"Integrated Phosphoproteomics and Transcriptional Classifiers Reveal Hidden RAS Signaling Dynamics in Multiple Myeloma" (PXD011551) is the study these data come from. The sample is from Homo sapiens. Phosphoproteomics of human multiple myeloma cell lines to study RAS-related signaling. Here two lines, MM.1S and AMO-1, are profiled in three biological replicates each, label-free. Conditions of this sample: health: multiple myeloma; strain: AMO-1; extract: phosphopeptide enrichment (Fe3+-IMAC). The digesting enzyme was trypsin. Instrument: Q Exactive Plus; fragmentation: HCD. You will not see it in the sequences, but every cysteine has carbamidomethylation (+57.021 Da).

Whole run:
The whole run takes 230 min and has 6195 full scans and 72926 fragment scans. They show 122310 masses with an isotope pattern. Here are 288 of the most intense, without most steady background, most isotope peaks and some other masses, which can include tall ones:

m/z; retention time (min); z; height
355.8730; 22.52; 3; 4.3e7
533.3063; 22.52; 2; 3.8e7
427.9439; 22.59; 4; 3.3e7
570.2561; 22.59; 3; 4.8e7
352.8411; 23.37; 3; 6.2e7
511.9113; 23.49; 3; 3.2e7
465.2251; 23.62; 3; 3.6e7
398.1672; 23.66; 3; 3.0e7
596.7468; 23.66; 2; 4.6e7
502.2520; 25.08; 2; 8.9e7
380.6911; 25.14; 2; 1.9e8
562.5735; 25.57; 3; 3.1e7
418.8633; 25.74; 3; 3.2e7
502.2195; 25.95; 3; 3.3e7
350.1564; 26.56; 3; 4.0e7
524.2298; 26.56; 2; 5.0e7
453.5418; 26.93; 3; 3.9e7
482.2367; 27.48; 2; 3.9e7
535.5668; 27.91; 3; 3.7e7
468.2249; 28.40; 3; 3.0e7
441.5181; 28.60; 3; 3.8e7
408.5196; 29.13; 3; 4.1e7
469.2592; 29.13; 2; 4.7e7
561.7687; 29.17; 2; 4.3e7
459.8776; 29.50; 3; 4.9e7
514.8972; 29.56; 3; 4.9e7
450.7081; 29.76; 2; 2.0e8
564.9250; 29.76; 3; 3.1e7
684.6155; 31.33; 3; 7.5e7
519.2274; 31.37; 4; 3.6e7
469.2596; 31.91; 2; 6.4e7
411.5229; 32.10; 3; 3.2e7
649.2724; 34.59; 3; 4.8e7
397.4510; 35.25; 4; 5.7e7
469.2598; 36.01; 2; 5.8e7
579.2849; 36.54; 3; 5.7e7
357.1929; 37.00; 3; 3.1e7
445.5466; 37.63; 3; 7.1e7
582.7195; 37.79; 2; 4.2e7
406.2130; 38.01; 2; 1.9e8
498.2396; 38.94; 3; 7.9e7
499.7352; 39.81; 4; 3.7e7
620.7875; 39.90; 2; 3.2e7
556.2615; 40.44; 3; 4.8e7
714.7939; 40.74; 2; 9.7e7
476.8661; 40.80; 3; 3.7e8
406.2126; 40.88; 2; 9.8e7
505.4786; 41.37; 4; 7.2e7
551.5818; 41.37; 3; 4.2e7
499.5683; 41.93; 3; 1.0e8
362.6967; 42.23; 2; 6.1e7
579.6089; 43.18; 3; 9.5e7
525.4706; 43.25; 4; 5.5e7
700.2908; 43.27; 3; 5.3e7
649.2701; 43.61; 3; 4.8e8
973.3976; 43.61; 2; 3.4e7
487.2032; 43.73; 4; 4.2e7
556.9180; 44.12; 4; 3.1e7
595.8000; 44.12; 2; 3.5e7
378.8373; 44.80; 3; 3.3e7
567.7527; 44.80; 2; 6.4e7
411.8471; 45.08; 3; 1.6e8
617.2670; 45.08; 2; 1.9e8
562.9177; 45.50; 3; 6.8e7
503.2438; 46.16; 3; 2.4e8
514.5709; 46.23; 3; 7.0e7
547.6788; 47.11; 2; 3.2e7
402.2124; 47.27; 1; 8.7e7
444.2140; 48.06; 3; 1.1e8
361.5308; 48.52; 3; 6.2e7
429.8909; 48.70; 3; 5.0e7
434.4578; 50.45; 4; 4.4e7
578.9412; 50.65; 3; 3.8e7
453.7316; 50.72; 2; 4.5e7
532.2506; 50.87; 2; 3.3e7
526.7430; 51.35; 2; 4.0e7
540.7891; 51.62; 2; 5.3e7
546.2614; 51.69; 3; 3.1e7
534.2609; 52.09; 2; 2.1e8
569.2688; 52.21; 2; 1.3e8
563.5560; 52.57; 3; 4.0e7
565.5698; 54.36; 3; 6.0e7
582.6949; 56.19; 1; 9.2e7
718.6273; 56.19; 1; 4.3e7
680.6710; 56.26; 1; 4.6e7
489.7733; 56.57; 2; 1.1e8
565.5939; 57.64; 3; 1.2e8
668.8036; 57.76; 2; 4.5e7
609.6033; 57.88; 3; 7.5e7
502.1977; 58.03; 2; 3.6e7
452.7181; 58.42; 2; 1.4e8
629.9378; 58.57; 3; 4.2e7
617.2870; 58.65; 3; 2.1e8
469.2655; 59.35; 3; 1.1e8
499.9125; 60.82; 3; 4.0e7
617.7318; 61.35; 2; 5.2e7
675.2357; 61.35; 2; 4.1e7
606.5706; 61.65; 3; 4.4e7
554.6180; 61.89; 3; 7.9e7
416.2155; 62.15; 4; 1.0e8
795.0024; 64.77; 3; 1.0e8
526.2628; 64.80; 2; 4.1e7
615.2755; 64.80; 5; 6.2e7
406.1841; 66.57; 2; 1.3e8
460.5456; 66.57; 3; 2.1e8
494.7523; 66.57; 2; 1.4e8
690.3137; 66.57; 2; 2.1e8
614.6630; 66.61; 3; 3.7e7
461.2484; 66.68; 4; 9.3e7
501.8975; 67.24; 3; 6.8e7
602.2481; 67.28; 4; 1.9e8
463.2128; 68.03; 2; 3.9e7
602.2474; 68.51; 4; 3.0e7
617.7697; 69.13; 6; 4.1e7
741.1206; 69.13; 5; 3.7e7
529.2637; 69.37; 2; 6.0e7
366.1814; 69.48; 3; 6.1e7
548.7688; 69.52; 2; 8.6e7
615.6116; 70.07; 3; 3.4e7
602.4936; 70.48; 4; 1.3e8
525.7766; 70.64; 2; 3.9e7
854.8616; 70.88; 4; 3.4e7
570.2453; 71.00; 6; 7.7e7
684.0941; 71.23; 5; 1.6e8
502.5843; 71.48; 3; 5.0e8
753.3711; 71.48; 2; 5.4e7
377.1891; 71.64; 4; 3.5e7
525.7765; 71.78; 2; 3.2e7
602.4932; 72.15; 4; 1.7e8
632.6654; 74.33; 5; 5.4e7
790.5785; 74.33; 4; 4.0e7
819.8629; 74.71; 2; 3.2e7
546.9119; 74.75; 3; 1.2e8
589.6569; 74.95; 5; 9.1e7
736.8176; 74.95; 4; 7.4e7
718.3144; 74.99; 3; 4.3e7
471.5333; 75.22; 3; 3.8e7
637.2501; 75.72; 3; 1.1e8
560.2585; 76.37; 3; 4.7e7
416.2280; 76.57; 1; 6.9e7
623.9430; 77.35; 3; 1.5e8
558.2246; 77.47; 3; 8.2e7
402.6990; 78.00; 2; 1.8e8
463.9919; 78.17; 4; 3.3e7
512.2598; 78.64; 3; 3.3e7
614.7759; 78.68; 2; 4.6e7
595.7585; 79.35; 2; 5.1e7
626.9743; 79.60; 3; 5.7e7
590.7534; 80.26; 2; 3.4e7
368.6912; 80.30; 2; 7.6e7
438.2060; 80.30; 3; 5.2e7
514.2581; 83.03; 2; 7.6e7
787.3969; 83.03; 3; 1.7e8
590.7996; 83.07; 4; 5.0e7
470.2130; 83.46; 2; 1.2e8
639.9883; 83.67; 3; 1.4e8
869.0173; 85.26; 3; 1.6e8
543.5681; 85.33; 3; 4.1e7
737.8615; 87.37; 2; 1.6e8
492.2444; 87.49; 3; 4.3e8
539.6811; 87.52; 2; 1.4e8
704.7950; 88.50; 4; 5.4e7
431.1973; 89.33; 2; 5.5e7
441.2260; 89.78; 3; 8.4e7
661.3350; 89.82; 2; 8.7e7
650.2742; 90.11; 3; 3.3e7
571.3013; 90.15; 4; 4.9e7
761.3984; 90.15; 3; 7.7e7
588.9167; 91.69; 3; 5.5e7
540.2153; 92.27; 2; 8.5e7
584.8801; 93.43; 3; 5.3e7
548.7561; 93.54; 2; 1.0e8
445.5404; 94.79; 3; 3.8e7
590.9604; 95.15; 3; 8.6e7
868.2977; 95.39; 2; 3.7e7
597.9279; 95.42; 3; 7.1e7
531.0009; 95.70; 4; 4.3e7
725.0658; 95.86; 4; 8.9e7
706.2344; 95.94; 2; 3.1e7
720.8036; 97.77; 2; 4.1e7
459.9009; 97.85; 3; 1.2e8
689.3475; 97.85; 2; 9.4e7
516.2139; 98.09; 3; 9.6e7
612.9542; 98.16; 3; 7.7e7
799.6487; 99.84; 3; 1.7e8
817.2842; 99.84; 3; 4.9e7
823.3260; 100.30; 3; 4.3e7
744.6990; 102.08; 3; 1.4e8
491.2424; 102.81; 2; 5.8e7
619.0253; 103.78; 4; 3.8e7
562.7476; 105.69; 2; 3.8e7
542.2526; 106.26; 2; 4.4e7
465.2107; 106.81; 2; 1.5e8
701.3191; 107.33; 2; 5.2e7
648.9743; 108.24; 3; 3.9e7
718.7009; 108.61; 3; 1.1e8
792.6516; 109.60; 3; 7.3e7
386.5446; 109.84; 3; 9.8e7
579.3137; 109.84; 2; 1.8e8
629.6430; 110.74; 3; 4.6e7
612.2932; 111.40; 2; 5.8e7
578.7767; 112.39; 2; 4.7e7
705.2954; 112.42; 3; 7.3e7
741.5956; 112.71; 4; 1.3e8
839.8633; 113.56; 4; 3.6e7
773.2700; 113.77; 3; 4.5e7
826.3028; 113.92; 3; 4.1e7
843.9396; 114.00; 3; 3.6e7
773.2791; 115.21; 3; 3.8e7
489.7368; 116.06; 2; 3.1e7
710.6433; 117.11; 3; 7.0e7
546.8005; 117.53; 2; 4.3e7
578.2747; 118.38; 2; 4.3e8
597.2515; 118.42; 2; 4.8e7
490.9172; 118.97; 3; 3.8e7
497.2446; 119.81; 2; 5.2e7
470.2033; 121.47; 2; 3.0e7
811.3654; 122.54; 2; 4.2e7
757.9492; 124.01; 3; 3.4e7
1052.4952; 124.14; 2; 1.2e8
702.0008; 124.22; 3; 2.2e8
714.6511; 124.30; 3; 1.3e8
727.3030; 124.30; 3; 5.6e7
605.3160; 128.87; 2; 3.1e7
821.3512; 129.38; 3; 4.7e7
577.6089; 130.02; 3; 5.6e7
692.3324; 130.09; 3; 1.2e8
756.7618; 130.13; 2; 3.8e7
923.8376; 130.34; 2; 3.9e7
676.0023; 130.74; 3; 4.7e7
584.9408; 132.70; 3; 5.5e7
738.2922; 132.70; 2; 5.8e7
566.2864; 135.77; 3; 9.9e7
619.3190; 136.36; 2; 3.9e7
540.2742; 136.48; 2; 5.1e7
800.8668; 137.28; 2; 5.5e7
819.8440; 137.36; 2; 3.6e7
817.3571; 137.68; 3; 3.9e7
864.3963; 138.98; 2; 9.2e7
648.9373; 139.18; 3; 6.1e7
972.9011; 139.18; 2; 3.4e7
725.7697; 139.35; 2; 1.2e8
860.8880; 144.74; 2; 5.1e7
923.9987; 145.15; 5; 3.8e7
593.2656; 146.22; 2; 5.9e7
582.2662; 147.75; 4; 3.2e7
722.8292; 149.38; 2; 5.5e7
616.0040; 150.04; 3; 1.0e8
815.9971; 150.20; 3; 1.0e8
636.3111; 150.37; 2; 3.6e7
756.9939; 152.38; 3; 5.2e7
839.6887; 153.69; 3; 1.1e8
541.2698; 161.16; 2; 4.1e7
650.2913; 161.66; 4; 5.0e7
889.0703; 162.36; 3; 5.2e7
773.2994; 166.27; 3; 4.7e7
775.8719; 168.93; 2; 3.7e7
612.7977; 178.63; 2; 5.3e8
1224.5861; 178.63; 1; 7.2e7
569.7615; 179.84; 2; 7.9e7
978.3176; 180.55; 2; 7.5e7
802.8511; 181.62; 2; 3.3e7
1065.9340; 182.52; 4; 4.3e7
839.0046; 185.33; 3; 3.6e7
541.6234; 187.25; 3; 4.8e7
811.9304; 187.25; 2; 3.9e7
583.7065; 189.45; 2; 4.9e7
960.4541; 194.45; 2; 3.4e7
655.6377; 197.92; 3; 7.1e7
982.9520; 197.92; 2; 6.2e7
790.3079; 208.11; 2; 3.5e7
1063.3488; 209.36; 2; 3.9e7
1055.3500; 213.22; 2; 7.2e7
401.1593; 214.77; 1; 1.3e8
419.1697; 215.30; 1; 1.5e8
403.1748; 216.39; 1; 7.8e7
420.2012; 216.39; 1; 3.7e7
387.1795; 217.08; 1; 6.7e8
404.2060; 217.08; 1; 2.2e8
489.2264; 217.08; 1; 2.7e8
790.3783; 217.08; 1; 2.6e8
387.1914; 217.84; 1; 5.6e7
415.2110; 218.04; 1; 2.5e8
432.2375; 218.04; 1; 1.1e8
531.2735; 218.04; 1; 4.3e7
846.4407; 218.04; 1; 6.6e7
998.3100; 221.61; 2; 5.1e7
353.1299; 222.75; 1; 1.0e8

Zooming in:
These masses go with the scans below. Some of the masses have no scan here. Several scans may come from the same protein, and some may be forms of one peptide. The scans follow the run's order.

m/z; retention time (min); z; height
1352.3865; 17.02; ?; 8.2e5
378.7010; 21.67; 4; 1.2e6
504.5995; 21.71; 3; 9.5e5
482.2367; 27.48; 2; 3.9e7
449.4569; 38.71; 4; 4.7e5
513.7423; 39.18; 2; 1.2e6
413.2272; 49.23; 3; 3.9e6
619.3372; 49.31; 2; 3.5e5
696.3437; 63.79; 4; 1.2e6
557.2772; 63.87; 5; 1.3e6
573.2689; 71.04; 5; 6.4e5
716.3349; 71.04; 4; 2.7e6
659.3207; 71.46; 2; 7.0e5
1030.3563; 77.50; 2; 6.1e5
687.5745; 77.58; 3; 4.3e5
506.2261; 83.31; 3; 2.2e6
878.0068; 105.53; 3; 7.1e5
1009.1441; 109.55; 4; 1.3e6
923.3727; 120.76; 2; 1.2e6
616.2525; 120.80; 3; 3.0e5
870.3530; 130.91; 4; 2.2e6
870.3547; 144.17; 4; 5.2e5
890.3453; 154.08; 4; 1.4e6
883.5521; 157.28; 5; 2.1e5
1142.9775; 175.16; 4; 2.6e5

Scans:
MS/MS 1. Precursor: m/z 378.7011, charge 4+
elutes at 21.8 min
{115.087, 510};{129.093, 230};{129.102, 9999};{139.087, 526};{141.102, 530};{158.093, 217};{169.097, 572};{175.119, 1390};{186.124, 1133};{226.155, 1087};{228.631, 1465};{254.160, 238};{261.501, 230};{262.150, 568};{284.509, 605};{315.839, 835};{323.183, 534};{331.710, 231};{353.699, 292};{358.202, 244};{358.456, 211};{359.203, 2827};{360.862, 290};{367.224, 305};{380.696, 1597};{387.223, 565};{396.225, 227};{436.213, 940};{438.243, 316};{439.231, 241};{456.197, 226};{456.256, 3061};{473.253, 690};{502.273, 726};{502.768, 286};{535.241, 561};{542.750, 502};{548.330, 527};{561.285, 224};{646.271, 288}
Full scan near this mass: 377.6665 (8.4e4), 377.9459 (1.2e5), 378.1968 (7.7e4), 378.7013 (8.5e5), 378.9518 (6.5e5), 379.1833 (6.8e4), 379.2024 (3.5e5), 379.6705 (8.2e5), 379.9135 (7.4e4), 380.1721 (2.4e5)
Peaks accounted for: y1-NH3 = 158.093 | b2-NH3 = 169.097 | y1 = 175.119 | b2 = 186.124 | y4++ = 228.631 | y2 = 262.150 | y3 = 359.203 | b7-H3PO4++ = 367.224 | y4-H2O = 438.243 | y4-NH3 = 439.231 | y4 = 456.256 | y9-H3PO4++ = 502.273 | y9-NH3++ = 542.750 | PRS[Phospho]PQ internal = 646.271
Peptide call: GKPKPRS[Phospho]PQPPSR - very high
Protein: Zinc finger CCCH domain-containing protein 18 (ZC3H18, Q86VM9)

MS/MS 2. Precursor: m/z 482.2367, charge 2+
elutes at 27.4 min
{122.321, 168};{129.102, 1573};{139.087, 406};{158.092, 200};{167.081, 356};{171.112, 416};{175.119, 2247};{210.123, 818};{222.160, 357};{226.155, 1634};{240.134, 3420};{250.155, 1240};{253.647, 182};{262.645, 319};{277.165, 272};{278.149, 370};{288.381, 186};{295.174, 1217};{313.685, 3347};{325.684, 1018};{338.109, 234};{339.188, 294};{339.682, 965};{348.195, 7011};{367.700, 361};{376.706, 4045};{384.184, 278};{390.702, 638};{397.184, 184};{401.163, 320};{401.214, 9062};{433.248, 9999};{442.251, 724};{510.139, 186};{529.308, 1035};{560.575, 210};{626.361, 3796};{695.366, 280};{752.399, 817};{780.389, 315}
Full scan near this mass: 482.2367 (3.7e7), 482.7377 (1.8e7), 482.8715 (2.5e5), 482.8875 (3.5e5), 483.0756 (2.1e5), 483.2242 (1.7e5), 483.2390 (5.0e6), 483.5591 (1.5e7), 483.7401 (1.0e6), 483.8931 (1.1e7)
Peaks accounted for: y1-NH3 = 158.092 | b2 = 171.112 | y1 = 175.119 | PK internal = 226.155 | b3-H3PO4 = 240.134 | y5++ = 313.685 | b3 = 338.109 | y6-H3PO4++ = 348.195 | y7-H3PO4++ = 376.706 | y3-NH3 = 384.184 | y6++ = 397.184 | y3 = 401.214 | prec-H3PO4++ = 433.248 | y4 = 529.308 | y5 = 626.361 | y7-H3PO4 = 752.399
Peptide call: LGS[Phospho]PKPER - very high
Protein: Zinc finger CCCH domain-containing protein 18 (ZC3H18, Q86VM9)

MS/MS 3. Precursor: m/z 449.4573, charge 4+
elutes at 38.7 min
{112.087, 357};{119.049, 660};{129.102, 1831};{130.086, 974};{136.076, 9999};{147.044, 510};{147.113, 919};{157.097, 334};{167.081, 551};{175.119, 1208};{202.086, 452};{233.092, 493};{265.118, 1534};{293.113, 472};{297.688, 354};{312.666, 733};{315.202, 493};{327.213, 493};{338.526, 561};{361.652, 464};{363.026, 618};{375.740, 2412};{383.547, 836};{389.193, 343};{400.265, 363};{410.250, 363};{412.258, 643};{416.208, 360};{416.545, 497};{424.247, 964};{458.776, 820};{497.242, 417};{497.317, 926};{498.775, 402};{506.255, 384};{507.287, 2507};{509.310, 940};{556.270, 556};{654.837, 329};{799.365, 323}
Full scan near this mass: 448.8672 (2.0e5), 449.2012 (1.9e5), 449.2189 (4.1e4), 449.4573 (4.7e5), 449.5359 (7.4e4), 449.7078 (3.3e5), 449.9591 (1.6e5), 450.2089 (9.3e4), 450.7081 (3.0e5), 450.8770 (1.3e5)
Peaks accounted for: imm. R-NH3 = 112.087 | y1-H2O = 129.102 | y1-NH3 = 130.086 | imm. Y = 136.076 | y1 = 147.113 | a2 = 265.118 | b2 = 293.113 | y3 = 315.202 | y4 = 412.258 | y5 = 509.310
Peptide call: YEPSDKDRQS[Phospho]PPPAK - moderate; YEPS[Phospho]DKDRQSPPPAK - very low
The site of the modification is ambiguous.
Protein: Zinc finger CCCH domain-containing protein 18 (ZC3H18, Q86VM9)

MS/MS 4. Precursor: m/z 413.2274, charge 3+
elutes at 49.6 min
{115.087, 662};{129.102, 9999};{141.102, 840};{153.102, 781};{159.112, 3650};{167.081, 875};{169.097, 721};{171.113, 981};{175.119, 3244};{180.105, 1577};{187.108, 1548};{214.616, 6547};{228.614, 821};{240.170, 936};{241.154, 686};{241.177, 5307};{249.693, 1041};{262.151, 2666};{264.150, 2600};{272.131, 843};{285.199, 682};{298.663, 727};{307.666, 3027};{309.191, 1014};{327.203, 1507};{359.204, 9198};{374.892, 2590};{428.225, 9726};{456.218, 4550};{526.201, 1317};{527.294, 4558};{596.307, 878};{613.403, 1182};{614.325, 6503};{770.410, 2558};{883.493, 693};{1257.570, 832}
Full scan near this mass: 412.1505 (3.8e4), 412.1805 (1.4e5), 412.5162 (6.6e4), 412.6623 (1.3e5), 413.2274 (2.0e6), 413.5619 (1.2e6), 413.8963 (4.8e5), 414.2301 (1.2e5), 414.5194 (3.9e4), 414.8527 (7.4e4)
Peaks accounted for: b2++ = 129.102 | VS-CO internal = 159.112 | VS-H2O internal = 169.097 | LG internal = 171.113 | y1 = 175.119 | y3++ = 180.105 | VS internal = 187.108 | y4-H3PO4++ = 214.616 | b2-NH3 = 240.170 | y2 = 262.151 | y5-H3PO4++ = 264.150 | y6-H3PO4++ = 307.666 | y3 = 359.204 | y4-H3PO4 = 428.225 | y4 = 526.201 | y5-H3PO4 = 527.294 | b6 = 613.403 | y6-H3PO4 = 614.325 | y8-H3PO4 = 770.410 | y9-H3PO4 = 883.493
Peptide call: KKLGVSVS[Phospho]PSR - very high
Protein: Zinc finger CCCH domain-containing protein 18 (ZC3H18, Q86VM9)

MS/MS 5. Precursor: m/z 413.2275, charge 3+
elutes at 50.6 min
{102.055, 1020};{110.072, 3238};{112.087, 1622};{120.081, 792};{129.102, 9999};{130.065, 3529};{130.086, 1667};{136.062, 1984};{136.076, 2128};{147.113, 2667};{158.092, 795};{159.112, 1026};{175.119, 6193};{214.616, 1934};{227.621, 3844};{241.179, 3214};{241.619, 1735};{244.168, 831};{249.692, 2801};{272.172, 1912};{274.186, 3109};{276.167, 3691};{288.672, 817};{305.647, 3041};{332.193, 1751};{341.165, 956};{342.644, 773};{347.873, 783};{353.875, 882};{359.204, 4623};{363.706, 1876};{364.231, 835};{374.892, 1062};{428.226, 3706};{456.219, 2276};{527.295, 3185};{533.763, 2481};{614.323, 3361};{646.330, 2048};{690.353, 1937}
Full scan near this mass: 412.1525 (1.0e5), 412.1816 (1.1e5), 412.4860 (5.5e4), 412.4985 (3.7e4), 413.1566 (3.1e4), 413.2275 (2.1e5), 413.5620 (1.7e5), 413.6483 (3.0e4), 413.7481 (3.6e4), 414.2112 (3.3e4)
The same precursor as scan 4. The peaks in common include that scan's b2++, y1 and y3.
Peaks accounted for: imm. R-NH3 = 112.087 | b2++ = 129.102 | y1-NH3 = 158.092 | y1 = 175.119 | y4-H3PO4++ = 214.616 | y3 = 359.204 | y4-H3PO4 = 428.226 | y5-H3PO4 = 527.295 | y6-H3PO4 = 614.323
Peptide call: KKLGVSVS[Phospho]PSR - very high
Protein: Zinc finger CCCH domain-containing protein 18 (ZC3H18, Q86VM9)

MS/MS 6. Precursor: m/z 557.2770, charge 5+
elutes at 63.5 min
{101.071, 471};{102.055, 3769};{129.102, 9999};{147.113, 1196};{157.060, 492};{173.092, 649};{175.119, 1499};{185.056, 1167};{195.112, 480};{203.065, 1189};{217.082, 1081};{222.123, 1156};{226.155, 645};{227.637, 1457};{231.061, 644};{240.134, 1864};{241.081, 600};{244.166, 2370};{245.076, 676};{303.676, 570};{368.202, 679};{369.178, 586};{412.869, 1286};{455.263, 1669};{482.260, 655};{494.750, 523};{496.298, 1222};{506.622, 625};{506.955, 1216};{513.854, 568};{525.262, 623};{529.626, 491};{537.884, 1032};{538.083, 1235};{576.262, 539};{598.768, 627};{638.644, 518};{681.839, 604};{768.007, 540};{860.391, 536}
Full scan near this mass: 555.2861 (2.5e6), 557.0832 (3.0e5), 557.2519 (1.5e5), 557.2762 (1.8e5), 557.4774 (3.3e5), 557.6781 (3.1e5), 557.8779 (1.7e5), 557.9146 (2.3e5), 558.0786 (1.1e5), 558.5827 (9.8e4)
Peaks accounted for: imm. Q = 101.071 | imm. E = 102.055 | y1-H2O = 129.102 | y1 = 147.113 | b5-H2O++ = 303.676 | b3 = 368.202 | y4 = 455.263 | b4 = 496.298 | y13+++ = 506.622
Peptide call: RPNKQEESES[Phospho]PVERPLKENPPNK - low; RPNKQEES[Phospho]ESPVERPLKENPPNK - very low
The site of the modification is ambiguous.
Protein: SRSF protein kinase 1 (SRPK1, Q96SB4), if the peptide is right

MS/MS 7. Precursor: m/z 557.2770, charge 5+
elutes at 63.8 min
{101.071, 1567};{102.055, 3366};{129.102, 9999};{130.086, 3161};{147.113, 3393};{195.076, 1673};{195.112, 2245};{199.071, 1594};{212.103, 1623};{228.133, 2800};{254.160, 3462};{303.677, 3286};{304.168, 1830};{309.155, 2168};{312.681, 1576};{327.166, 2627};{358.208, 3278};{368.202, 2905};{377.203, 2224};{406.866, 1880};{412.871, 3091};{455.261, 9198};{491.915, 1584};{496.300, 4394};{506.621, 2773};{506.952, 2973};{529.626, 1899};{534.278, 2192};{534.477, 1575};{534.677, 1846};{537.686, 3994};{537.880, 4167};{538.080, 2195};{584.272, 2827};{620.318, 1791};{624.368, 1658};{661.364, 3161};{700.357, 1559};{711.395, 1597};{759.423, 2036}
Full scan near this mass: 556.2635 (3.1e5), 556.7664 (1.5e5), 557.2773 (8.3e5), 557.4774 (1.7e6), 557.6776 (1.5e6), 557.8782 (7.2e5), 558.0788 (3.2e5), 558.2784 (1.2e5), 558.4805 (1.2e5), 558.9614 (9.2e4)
Peaks accounted for: imm. Q = 101.071 | imm. E = 102.055 | y1-H2O = 129.102 | y1-NH3 = 130.086 | y1 = 147.113 | PP internal = 195.112 | PN internal = 212.103 | y4++ = 228.133 | b2 = 254.160 | b5-H2O++ = 303.677 | b5-NH3++ = 304.168 | NPP internal = 309.155 | b5++ = 312.681 | y3 = 358.208 | b3 = 368.202 | b6++ = 377.203 | y4 = 455.261 | b4 = 496.300 | y13+++ = 506.621 | y13+++ iso1 = 506.952 | prec-H3PO4^5 = 537.686 | b10-H3PO4++ = 584.272 | b5 = 624.368 | y11++ = 661.364 | y13++ = 759.423
Peptide call: RPNKQEESES[Phospho]PVERPLKENPPNK - moderate; RPNKQEES[Phospho]ESPVERPLKENPPNK - very low
The site of the modification is ambiguous.
Protein: SRSF protein kinase 1 (SRPK1, Q96SB4)

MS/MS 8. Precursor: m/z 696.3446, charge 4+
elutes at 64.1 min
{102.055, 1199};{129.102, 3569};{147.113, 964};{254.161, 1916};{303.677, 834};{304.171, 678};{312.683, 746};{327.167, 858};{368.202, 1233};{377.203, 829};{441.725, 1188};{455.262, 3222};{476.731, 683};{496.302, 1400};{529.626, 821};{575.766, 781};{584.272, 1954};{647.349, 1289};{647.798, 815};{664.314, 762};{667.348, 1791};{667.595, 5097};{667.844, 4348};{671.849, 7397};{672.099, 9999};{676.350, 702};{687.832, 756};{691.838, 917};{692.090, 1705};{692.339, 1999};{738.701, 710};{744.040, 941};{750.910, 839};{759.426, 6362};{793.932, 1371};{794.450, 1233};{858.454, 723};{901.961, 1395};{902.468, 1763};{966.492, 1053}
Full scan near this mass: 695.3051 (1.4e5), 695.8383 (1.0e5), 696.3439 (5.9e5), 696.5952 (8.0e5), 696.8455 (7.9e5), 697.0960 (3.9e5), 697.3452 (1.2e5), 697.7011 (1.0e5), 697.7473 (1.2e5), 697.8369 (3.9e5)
Peaks accounted for: imm. E = 102.055 | y1-H2O = 129.102 | y1 = 147.113 | b2 = 254.161 | b5-H2O++ = 303.677 | b5-NH3++ = 304.171 | b5++ = 312.683 | b3 = 368.202 | b6++ = 377.203 | b7++ = 441.725 | y4 = 455.262 | b8-NH3++ = 476.731 | b4 = 496.302 | b10-H3PO4++ = 584.272 | prec-H3PO4++++ = 671.849 | prec-H3PO4++++ iso1 = 672.099 | prec-H2O++++ = 691.838 | prec-NH3++++ = 692.090 | prec-NH3++++ iso1 = 692.339 | y13-NH3++ = 750.910 | y13++ = 759.426 | y14-H3PO4++ = 793.932 | y15-H3PO4++ = 858.454 | y17-H3PO4++ = 966.492
Peptide call: RPNKQEESES[Phospho]PVERPLKENPPNK - very high
Protein: SRSF protein kinase 1 (SRPK1, Q96SB4)

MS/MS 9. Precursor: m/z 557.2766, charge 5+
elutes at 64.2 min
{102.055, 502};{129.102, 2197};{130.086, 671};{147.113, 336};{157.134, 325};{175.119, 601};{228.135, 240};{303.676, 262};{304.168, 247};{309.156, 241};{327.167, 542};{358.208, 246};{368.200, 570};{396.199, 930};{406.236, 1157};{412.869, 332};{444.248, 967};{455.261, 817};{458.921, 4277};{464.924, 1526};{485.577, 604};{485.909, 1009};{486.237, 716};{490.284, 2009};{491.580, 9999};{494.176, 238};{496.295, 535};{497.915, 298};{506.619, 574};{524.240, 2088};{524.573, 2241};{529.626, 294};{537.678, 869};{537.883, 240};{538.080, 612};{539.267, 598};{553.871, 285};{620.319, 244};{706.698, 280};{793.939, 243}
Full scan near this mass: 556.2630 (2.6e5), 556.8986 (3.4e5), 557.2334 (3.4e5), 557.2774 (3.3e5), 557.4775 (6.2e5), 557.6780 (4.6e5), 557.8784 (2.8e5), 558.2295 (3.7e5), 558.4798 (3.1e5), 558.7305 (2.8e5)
Same neutral mass as scan 8, in a different charge state and at about the same time. The peaks in common include scan 8's b3, b4, y1 and y4.
Peaks accounted for: imm. E = 102.055 | y1-H2O = 129.102 | y1-NH3 = 130.086 | y1 = 147.113 | y4++ = 228.135 | b5-H2O++ = 303.676 | b5-NH3++ = 304.168 | y3 = 358.208 | b3 = 368.200 | y4 = 455.261 | b4 = 496.295 | y13+++ = 506.619 | prec-H3PO4^5 = 537.678 | prec-H3PO4^5 iso1 = 537.883 | prec-H3PO4^5 iso2 = 538.080 | prec-NH3^5 = 553.871 | y14-H3PO4++ = 793.939
Peptide call: RPNKQEESES[Phospho]PVERPLKENPPNK - high; RPNKQEES[Phospho]ESPVERPLKENPPNK - very low
The site of the modification is ambiguous.
Protein: SRSF protein kinase 1 (SRPK1, Q96SB4)

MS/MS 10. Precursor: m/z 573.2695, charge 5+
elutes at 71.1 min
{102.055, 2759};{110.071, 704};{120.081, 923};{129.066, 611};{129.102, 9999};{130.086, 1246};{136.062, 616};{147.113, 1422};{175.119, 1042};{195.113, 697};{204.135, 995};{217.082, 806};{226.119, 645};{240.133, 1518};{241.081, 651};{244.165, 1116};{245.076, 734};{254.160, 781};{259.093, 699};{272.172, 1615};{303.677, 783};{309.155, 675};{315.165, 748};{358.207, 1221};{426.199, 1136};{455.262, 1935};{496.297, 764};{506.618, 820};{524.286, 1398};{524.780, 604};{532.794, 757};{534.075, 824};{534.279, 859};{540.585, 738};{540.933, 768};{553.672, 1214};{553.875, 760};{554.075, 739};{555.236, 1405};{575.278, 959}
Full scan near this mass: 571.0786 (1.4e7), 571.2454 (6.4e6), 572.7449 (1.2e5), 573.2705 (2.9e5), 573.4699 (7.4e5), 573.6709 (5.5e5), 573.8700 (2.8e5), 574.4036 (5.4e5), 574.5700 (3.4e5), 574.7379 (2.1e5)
Relative to scan 8, this peptide measures about 79.96 Da heavier. Shared peaks include scan 8's b2, b4, y1 and y4.
Peaks accounted for: imm. E = 102.055 | y1-H2O = 129.102 | y1-NH3 = 130.086 | y1 = 147.113 | b2 = 254.160 | b5-H2O++ = 303.677 | NPP internal = 309.155 | y3 = 358.207 | y4 = 455.262 | b4 = 496.297 | y13+++ = 506.618 | prec-H3PO4^5 = 553.672 | prec-H3PO4^5 iso1 = 553.875 | prec-H3PO4^5 iso2 = 554.075
Peptide call: RPNKQEES[Phospho]ES[Phospho]PVERPLKENPPNK - high
Protein: SRSF protein kinase 1 (SRPK1, Q96SB4)

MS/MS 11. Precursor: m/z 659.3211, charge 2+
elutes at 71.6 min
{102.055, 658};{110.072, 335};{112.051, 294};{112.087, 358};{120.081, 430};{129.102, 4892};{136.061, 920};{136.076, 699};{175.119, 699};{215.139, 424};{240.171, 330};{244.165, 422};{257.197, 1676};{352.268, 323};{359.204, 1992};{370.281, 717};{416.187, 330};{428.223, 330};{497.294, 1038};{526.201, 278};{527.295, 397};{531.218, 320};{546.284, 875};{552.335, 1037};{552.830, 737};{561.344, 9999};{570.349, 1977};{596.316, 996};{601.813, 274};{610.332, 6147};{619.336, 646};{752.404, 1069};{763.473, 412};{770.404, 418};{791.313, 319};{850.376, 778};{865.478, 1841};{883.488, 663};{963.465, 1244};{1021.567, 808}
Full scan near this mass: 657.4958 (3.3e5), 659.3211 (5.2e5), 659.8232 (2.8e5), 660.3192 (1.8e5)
Relative to scan 4, this peptide measures about 79.97 Da heavier. The peaks in common include scan 4's y1, y3 and y4.
Peaks accounted for: imm. R-NH3 = 112.087 | y1 = 175.119 | b2-NH3 = 240.171 | b2 = 257.197 | b3-H2O = 352.268 | y3 = 359.204 | b3 = 370.281 | y4-H3PO4 = 428.223 | y4 = 526.201 | y5-H3PO4 = 527.295 | y10-H3PO4++ = 546.284 | prec-H3PO4++ = 610.332 | y8-H3PO4 = 850.376 | y9-H3PO4 = 963.465
Peptide call: KKLGVS[Phospho]VS[Phospho]PSR - very high
Protein: Zinc finger CCCH domain-containing protein 18 (ZC3H18, Q86VM9)

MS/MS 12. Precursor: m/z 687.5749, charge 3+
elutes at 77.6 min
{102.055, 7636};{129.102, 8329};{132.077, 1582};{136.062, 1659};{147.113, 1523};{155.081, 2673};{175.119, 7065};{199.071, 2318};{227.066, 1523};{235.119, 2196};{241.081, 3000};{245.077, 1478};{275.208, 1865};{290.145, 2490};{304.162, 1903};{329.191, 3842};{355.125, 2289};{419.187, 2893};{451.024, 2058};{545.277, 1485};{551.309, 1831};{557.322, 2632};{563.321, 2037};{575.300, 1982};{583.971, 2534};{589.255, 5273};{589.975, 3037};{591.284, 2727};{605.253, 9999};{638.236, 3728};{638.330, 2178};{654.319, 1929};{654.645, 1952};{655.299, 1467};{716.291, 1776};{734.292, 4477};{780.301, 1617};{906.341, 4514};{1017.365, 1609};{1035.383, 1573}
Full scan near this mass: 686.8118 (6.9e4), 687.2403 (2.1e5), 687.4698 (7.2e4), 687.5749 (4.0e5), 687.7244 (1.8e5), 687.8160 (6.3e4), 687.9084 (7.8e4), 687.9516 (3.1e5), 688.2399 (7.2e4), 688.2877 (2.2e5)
Peaks accounted for: imm. E = 102.055 | b2 = 155.081 | y1 = 175.119 | y2 = 290.145 | y3 = 419.187 | y5 = 605.253 | y11-H2O++ = 638.236 | y6 = 734.292 | y8 = 906.341 | y9-H2O = 1017.365 | y9 = 1035.383
Peptide call: GPTSS[Phospho]PCEEEGDEGEEDR isolated at M+1 - moderate; GPTS[Phospho]SPCEEEGDEGEEDR isolated at M+1 - very low; GPT[Phospho]SSPCEEEGDEGEEDR isolated at M+1 - very low
The site of the modification is ambiguous.
Protein: Zinc finger CCCH domain-containing protein 18 (ZC3H18, Q86VM9)

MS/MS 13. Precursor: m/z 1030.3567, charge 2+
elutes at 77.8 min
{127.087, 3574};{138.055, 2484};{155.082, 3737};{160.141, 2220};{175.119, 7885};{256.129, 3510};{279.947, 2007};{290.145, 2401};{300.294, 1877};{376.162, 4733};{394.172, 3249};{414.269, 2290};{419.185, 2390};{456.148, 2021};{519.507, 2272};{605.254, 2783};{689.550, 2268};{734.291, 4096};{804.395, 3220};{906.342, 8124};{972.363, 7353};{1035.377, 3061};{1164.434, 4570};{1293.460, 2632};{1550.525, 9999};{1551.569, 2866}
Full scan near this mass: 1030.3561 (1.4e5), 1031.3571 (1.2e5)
Peaks accounted for: a2 = 127.087 | b2 = 155.082 | y1 = 175.119 | b3 = 256.129 | y2 = 290.145 | y3 = 419.185 | y5 = 605.254 | y6 = 734.291 | y8 = 906.342 | y9 = 1035.377 | y10 = 1164.434 | y11 = 1293.460 | y13 = 1550.525
Peptide call: GPTSS[Phospho]PCEEEGDEGEEDR - moderate; GPTS[Phospho]SPCEEEGDEGEEDR - very low
The site of the modification is ambiguous.
Protein: Zinc finger CCCH domain-containing protein 18 (ZC3H18, Q86VM9)

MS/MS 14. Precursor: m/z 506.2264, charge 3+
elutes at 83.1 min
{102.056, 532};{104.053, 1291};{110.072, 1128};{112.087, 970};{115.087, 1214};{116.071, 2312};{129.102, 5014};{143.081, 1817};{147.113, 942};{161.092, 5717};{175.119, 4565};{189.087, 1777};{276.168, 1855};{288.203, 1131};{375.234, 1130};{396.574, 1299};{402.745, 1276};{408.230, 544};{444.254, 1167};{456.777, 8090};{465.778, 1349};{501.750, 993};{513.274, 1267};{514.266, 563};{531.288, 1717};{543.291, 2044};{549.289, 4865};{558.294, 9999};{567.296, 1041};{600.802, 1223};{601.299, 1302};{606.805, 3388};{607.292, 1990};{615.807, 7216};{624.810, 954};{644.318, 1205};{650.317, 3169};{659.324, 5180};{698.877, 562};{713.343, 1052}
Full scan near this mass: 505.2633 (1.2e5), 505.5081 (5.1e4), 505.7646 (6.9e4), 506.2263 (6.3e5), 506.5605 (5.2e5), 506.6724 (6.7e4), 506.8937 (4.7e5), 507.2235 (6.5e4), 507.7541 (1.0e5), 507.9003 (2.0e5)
Peaks accounted for: imm. E = 102.056 | imm. R-NH3 = 112.087 | a2 = 161.092 | y1 = 175.119 | b2 = 189.087 | y2 = 276.168 | y3 = 375.234 | y4-H3PO4 = 444.254 | y9-H3PO4++ = 501.750 | LRDE internal = 514.266 | y5-H3PO4 = 531.288 | y10-H3PO4++ = 558.294 | y10++ = 607.292 | y11-H3PO4++ = 615.807 | y12-H3PO4++ = 659.324
Peptide call: TSDLRDEASS[Phospho]VTR - moderate; TSDLRDEAS[Phospho]SVTR - very low
The site of the modification is ambiguous.
Protein: Zinc finger CCCH domain-containing protein 18 (ZC3H18, Q86VM9)

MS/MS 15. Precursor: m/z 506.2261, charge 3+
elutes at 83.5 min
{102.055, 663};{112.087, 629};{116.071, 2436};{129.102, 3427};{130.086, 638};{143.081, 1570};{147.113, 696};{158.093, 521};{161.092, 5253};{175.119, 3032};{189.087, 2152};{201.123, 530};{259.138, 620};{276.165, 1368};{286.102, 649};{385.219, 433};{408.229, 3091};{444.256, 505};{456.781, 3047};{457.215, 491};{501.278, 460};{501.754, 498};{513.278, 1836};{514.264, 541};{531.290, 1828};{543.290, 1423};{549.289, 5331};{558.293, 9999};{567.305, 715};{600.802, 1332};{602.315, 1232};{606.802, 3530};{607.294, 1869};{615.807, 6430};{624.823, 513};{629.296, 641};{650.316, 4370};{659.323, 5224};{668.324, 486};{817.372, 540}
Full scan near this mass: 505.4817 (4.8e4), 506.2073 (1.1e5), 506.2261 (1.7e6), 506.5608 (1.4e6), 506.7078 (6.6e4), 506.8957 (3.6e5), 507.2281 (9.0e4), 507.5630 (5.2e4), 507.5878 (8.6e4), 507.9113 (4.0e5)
Peaks accounted for: imm. E = 102.055 | imm. R-NH3 = 112.087 | y1-NH3 = 158.093 | a2 = 161.092 | y1 = 175.119 | b2 = 189.087 | VT internal = 201.123 | y2-NH3 = 259.138 | y2 = 276.165 | b3-H2O = 286.102 | DLR internal = 385.219 | y4-H3PO4 = 444.256 | y9-H3PO4++ = 501.754 | LRDE internal = 514.264 | y5-H3PO4 = 531.290 | y10-H3PO4++ = 558.293 | y6-H3PO4 = 602.315 | y10++ = 607.294 | y11-H3PO4++ = 615.807 | y12-H3PO4++ = 659.323 | b7 = 817.372
Peptide call: TSDLRDEASS[Phospho]VTR - low; TSDLRDEAS[Phospho]SVTR - very low
The site of the modification is ambiguous.
Protein: Zinc finger CCCH domain-containing protein 18 (ZC3H18, Q86VM9)

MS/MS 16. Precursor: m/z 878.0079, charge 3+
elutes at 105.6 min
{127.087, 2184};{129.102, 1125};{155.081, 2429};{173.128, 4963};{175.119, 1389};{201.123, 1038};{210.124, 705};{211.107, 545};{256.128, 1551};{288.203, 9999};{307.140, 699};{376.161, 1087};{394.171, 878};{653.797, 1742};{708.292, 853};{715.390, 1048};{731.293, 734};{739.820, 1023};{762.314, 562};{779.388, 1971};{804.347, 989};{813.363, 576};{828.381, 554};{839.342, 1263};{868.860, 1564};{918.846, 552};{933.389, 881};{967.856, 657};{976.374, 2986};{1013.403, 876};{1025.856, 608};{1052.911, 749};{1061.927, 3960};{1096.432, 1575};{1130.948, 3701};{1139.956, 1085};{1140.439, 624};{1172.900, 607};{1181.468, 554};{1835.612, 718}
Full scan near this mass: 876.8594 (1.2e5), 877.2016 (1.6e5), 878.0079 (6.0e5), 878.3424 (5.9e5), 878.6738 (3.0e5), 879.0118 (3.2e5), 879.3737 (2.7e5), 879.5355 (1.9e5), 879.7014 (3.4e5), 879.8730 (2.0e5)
Peaks accounted for: a2 = 127.087 | b2 = 155.081 | y1 = 175.119 | b3 = 256.128 | y2 = 288.203 | y11++ = 653.797 | y13++ = 739.820 | y14++ = 804.347 | y15++ = 868.860 | y16++ = 933.389 | y17++ = 1013.403 | y18-H2O++ = 1052.911 | y18++ = 1061.927 | y19-H3PO4++ = 1096.432 | y20-H3PO4++ = 1139.956 | b21++ = 1172.900
Peptide call: GPTSS[Phospho]PCEEEGDEGEEDRTSDLR - high
Protein: Zinc finger CCCH domain-containing protein 18 (ZC3H18, Q86VM9)

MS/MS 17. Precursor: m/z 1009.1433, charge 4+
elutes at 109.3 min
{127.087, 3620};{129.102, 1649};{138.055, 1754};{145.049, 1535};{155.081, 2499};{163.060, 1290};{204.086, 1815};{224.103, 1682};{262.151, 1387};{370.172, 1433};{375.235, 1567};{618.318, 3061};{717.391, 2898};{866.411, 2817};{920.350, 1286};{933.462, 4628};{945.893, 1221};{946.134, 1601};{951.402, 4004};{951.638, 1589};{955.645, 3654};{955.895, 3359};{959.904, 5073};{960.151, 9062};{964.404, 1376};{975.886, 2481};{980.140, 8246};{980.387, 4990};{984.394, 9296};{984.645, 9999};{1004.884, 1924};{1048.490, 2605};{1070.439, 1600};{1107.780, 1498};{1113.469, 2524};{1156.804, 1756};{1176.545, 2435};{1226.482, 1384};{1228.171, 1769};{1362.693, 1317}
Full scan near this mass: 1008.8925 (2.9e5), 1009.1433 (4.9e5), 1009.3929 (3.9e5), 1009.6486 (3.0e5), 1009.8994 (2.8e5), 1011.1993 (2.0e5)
Peaks accounted for: a2 = 127.087 | b2 = 155.081 | b3-H2O = 224.103 | y2 = 262.151 | b4 = 370.172 | y3 = 375.235 | y5 = 618.318 | y6 = 717.391 | y15++ = 866.411 | y8 = 933.462 | prec-H3PO4++++ = 984.394 | prec-H3PO4++++ iso1 = 984.645 | y9 = 1048.490 | y10 = 1176.545
Peptide call: GPSQEEEDNHS[Phospho]DEEDRAS[Phospho]EPKSQDQDSEVNELSR isolated at M+1 - low; GPS[Phospho]QEEEDNHS[Phospho]DEEDRASEPKSQDQDSEVNELSR isolated at M+1 - very low; GPS[Phospho]QEEEDNHSDEEDRAS[Phospho]EPKSQDQDSEVNELSR isolated at M+1 - very low
The site of the modification is ambiguous.
Protein: Zinc finger CCCH domain-containing protein 18 (ZC3H18, Q86VM9), if the peptide is right

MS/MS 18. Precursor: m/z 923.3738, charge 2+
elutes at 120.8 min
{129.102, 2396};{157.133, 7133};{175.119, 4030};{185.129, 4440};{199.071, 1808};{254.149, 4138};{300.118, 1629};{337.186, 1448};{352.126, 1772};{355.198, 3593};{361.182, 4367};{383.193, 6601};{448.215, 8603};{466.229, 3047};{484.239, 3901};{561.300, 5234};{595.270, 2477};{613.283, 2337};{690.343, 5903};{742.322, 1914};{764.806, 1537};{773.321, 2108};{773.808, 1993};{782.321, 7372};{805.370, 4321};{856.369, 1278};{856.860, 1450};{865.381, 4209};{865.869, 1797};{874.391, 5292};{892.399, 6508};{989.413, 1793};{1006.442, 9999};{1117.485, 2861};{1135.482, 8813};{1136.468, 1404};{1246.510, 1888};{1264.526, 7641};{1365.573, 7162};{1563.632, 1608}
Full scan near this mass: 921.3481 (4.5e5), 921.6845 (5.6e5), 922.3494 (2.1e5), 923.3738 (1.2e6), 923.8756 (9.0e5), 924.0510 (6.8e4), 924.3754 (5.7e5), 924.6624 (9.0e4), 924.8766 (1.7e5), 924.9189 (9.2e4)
Peaks accounted for: a2 = 157.133 | y1 = 175.119 | b2 = 185.129 | b3-H3PO4 = 254.149 | b3 = 352.126 | y3 = 361.182 | b4-H3PO4 = 383.193 | y4 = 448.215 | b5-H3PO4 = 484.239 | y5 = 561.300 | b6-H3PO4 = 613.283 | y6 = 690.343 | b7-H3PO4 = 742.322 | y14-H3PO4++ = 782.321 | y7 = 805.370 | b8-H3PO4 = 856.369 | prec-H3PO4++ = 874.391 | y8 = 892.399 | y9-NH3 = 989.413 | y9 = 1006.442 | y10-H2O = 1117.485 | y10 = 1135.482 | y11-H2O = 1246.510 | y11 = 1264.526 | y12 = 1365.573 | y14-H3PO4 = 1563.632
Peptide call: AIS[Phospho]ETEENSDELSGER - very high
Protein: E3 ubiquitin-protein ligase Mdm2 (MDM2, Q00987)

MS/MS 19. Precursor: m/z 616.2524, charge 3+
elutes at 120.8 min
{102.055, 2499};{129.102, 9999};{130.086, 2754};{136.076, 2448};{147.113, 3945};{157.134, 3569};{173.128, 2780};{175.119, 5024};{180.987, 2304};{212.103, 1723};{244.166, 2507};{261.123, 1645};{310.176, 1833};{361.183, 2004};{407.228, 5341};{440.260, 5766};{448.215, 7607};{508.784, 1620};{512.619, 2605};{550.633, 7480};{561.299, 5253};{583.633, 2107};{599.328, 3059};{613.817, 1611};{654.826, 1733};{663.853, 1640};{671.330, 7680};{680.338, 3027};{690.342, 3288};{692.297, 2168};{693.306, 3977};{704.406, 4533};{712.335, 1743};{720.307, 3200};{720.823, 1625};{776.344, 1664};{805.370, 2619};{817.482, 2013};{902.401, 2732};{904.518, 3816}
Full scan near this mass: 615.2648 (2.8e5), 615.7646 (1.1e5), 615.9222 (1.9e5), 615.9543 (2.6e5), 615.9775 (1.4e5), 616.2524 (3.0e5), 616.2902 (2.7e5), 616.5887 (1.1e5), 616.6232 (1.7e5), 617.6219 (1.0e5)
Peaks accounted for: imm. E = 102.055 | a2 = 157.134 | y1 = 175.119 | a3 = 244.166 | y3 = 361.183 | y4 = 448.215 | y5 = 561.299 | y6 = 690.342 | y7 = 805.370
Peptide call: AISETEENS[Phospho]DELSGER isolated at M+1 - low; AIS[Phospho]ETEENSDELSGER isolated at M+1 - very low; AISET[Phospho]EENSDELSGER isolated at M+1 - very low
The site of the modification is ambiguous.
Protein: E3 ubiquitin-protein ligase Mdm2 (MDM2, Q00987)

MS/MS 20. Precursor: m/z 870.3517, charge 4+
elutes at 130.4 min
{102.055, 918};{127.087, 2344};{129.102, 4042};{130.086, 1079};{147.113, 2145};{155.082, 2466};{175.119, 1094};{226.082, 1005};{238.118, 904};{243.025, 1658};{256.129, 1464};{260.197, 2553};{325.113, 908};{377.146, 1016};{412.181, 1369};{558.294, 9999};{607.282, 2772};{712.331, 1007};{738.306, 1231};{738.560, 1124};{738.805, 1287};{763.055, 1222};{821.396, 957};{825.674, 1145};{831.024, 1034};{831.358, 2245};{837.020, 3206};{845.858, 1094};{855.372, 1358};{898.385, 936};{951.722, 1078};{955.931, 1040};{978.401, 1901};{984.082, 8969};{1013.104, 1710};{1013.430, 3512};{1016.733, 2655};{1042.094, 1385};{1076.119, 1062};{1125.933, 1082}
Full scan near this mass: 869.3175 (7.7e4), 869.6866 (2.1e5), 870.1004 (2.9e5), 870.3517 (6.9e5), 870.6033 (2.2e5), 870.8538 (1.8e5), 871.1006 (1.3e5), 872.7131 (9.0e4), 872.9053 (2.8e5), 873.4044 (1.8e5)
Peaks accounted for: imm. E = 102.055 | a2 = 127.087 | b2 = 155.082 | y1 = 175.119 | b3-H2O = 238.118 | b3 = 256.129 | b5-H2O = 412.181 | y10-H3PO4++ = 558.294 | y10++ = 607.282 | y26+++ = 1016.733
Peptide call: GPTSSPCEEEGDEGEEDRTSDLRDEAS[Phospho]SVTR isolated at M+1 - very low; GPTSSPCEEEGDEGEEDRTSDLRDEASS[Phospho]VTR isolated at M+1 - very low; GPTSSPCEEEGDEGEEDRTSDLRDEASSVT[Phospho]R isolated at M+1 - very low
The site of the modification is ambiguous.
Protein: Zinc finger CCCH domain-containing protein 18 (ZC3H18, Q86VM9), if the peptide is right

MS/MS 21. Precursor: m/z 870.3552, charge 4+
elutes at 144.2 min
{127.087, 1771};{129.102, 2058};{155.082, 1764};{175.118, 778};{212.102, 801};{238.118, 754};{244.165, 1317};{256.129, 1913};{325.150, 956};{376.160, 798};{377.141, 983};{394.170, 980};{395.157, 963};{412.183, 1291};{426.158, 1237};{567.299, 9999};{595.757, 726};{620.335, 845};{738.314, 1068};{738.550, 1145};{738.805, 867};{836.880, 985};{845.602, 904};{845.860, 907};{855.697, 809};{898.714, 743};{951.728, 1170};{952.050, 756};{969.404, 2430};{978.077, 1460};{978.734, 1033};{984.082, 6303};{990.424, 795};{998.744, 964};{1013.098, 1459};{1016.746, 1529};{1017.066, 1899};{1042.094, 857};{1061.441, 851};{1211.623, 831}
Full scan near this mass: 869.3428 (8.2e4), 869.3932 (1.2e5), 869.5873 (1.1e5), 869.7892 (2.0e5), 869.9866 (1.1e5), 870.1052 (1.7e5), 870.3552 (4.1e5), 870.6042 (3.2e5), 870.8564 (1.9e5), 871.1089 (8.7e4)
Peaks accounted for: a2 = 127.087 | b2 = 155.082 | y1 = 175.118 | b3-H2O = 238.118 | b3 = 256.129 | b4-H2O = 325.150 | b5-H3PO4 = 412.183 | y10++ = 567.299 | y6 = 620.335 | prec-H3PO4++++ = 845.602 | prec-H3PO4++++ iso1 = 845.860
Peptide call: GPTSS[Phospho]PCEEEGDEGEEDRTSDLRDEASSVTR isolated at M+1 - very low; GPTSSPCEEEGDEGEEDRTS[Phospho]DLRDEASSVTR isolated at M+1 - very low; GPTSSPCEEEGDEGEEDRT[Phospho]SDLRDEASSVTR isolated at M+1 - very low; GPTS[Phospho]SPCEEEGDEGEEDRTSDLRDEASSVTR isolated at M+1 - very low
The site of the modification is ambiguous.
Protein: Zinc finger CCCH domain-containing protein 18 (ZC3H18, Q86VM9), if the peptide is right

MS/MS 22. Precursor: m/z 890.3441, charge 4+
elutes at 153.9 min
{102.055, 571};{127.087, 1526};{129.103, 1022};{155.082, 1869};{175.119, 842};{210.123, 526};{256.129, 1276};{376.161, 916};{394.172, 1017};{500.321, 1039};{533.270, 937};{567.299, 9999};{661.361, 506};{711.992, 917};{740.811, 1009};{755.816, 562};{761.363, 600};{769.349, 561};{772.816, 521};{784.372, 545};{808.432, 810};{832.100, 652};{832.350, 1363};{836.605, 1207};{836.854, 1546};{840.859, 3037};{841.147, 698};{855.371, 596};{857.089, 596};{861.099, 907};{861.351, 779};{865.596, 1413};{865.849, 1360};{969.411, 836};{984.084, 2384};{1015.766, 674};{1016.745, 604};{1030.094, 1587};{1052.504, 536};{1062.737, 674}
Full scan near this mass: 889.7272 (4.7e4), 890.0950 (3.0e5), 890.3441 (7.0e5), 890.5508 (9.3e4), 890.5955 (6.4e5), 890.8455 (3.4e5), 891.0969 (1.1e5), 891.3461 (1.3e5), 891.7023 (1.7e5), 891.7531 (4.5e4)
Peaks accounted for: imm. E = 102.055 | a2 = 127.087 | b2 = 155.082 | y1 = 175.119 | b3 = 256.129 | y10++ = 567.299 | prec-H3PO4++++ = 865.596 | prec-H3PO4++++ iso1 = 865.849 | y26+++ = 1016.745
Peptide call: GPTSS[Phospho]PCEEEGDEGEEDRTS[Phospho]DLRDEASSVTR isolated at M+1 - very low; GPTSS[Phospho]PCEEEGDEGEEDRT[Phospho]SDLRDEASSVTR isolated at M+1 - very low; GPTS[Phospho]S[Phospho]PCEEEGDEGEEDRTSDLRDEASSVTR isolated at M+1 - very low
The site of the modification is ambiguous.
Protein: Zinc finger CCCH domain-containing protein 18 (ZC3H18, Q86VM9), if the peptide is right

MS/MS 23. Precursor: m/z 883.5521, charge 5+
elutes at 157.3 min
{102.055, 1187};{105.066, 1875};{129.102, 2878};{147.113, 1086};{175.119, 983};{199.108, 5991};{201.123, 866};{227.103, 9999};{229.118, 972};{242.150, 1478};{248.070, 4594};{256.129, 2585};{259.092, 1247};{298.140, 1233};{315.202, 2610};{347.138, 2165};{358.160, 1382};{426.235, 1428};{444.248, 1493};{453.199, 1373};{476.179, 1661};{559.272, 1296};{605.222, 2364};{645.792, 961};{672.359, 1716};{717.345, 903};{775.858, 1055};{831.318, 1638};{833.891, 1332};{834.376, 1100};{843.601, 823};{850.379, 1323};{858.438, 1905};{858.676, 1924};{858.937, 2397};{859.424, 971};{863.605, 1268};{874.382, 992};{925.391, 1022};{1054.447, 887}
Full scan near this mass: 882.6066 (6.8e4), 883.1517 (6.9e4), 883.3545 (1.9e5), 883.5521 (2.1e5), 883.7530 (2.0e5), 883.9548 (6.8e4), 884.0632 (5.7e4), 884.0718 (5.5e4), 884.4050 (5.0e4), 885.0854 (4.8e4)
Peaks accounted for: nothing assigned
Peptide call: unassigned

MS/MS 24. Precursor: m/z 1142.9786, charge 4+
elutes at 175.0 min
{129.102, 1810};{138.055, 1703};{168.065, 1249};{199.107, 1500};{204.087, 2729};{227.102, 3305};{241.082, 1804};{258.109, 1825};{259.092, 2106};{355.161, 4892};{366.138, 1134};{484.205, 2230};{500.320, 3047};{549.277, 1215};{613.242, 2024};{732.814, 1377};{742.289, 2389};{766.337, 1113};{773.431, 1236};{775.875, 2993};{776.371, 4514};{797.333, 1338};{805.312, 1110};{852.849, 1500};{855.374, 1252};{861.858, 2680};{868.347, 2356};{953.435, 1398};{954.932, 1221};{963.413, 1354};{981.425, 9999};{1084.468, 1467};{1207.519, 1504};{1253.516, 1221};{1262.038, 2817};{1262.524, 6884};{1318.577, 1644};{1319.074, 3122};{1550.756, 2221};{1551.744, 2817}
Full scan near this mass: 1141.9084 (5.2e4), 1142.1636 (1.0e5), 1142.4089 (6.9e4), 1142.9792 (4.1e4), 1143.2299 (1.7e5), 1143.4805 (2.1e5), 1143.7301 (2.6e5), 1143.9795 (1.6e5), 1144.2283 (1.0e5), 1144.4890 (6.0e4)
Peaks accounted for: y1-H2O = 129.102 | PEQ internal = 355.161 | PEQE internal = 484.205 | PEQEE internal = 613.242 | b14++ = 732.814 | PEQEEE internal = 742.289 | y7 = 773.431 | y13++ = 775.875 | y13++ iso1 = 776.371 | b15++ = 797.333 | b16-H2O++ = 852.849 | b16++ = 861.858 | b9 = 868.347 | y16-NH3++ = 953.435 | b10-H2O = 963.413 | b10 = 981.425 | b12 = 1207.519 | y22-H3PO4++ = 1262.038 | b13-NH3 = 1318.577 | y13 = 1550.756
Peptide call: GSAPHSESDLPEQEEEILGS[Phospho]DDDEQEDPNDYCKGGYHLVK - low
Protein: SRSF protein kinase 1 (SRPK1, Q96SB4), if the peptide is right

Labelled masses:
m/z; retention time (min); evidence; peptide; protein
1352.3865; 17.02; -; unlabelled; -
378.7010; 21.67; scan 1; GKPKPRS[Phospho]PQPPSR; ZC3H18
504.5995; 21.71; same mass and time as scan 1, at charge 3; GKPKPRS[Phospho]PQPPSR; ZC3H18
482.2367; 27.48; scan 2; LGS[Phospho]PKPER; ZC3H18
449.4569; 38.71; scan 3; YEPSDKDRQS[Phospho]PPPAK (site uncertain); ZC3H18
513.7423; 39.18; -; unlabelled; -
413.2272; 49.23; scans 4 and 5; KKLGVSVS[Phospho]PSR; ZC3H18
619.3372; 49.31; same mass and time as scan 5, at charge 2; KKLGVSVS[Phospho]PSR; ZC3H18
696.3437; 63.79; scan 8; RPNKQEESES[Phospho]PVERPLKENPPNK; SRPK1
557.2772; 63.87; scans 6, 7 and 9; RPNKQEESES[Phospho]PVERPLKENPPNK (site uncertain); SRPK1
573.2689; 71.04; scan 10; RPNKQEES[Phospho]ES[Phospho]PVERPLKENPPNK; SRPK1
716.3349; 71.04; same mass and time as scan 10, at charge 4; RPNKQEES[Phospho]ES[Phospho]PVERPLKENPPNK; SRPK1
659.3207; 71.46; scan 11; KKLGVS[Phospho]VS[Phospho]PSR; ZC3H18
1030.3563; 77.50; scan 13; GPTSS[Phospho]PCEEEGDEGEEDR (site uncertain); ZC3H18
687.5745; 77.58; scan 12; GPTSS[Phospho]PCEEEGDEGEEDR isolated at M+1 (site uncertain); ZC3H18
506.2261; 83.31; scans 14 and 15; TSDLRDEASS[Phospho]VTR (site uncertain); ZC3H18
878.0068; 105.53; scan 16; GPTSS[Phospho]PCEEEGDEGEEDRTSDLR; ZC3H18
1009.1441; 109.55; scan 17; GPSQEEEDNHS[Phospho]DEEDRAS[Phospho]EPKSQDQDSEVNELSR isolated at M+1 (only a guess); ZC3H18, if the peptide is right
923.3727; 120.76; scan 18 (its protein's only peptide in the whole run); AIS[Phospho]ETEENSDELSGER; MDM2 (rests on one peptide)
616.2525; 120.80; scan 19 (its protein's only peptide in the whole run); AISETEENS[Phospho]DELSGER isolated at M+1 (site uncertain); MDM2 (rests on one peptide)
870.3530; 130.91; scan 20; GPTSSPCEEEGDEGEEDRTSDLRDEAS[Phospho]SVTR isolated at M+1 (only a guess); ZC3H18, if the peptide is right
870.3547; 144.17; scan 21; GPTSS[Phospho]PCEEEGDEGEEDRTSDLRDEASSVTR isolated at M+1 (only a guess); ZC3H18, if the peptide is right
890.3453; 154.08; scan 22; GPTSS[Phospho]PCEEEGDEGEEDRTS[Phospho]DLRDEASSVTR isolated at M+1 (only a guess); ZC3H18, if the peptide is right
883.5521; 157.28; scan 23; unlabelled; -
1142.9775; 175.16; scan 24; GSAPHSESDLPEQEEEILGS[Phospho]DDDEQEDPNDYCKGGYHLVK (uncertain); SRPK1, if the peptide is right

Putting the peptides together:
- Scans 1, 2, 3, 4, 5, 11, 12, 13, 14, 15 and 16: 7 peptides of Zinc finger CCCH domain-containing protein 18 (ZC3H18, Q86VM9). These scans cover residues 91-121, 481-493, 527-537, 833-847 and 866-873 of its 953 residues. Scans 17, 20, 21 and 22 may belong here too.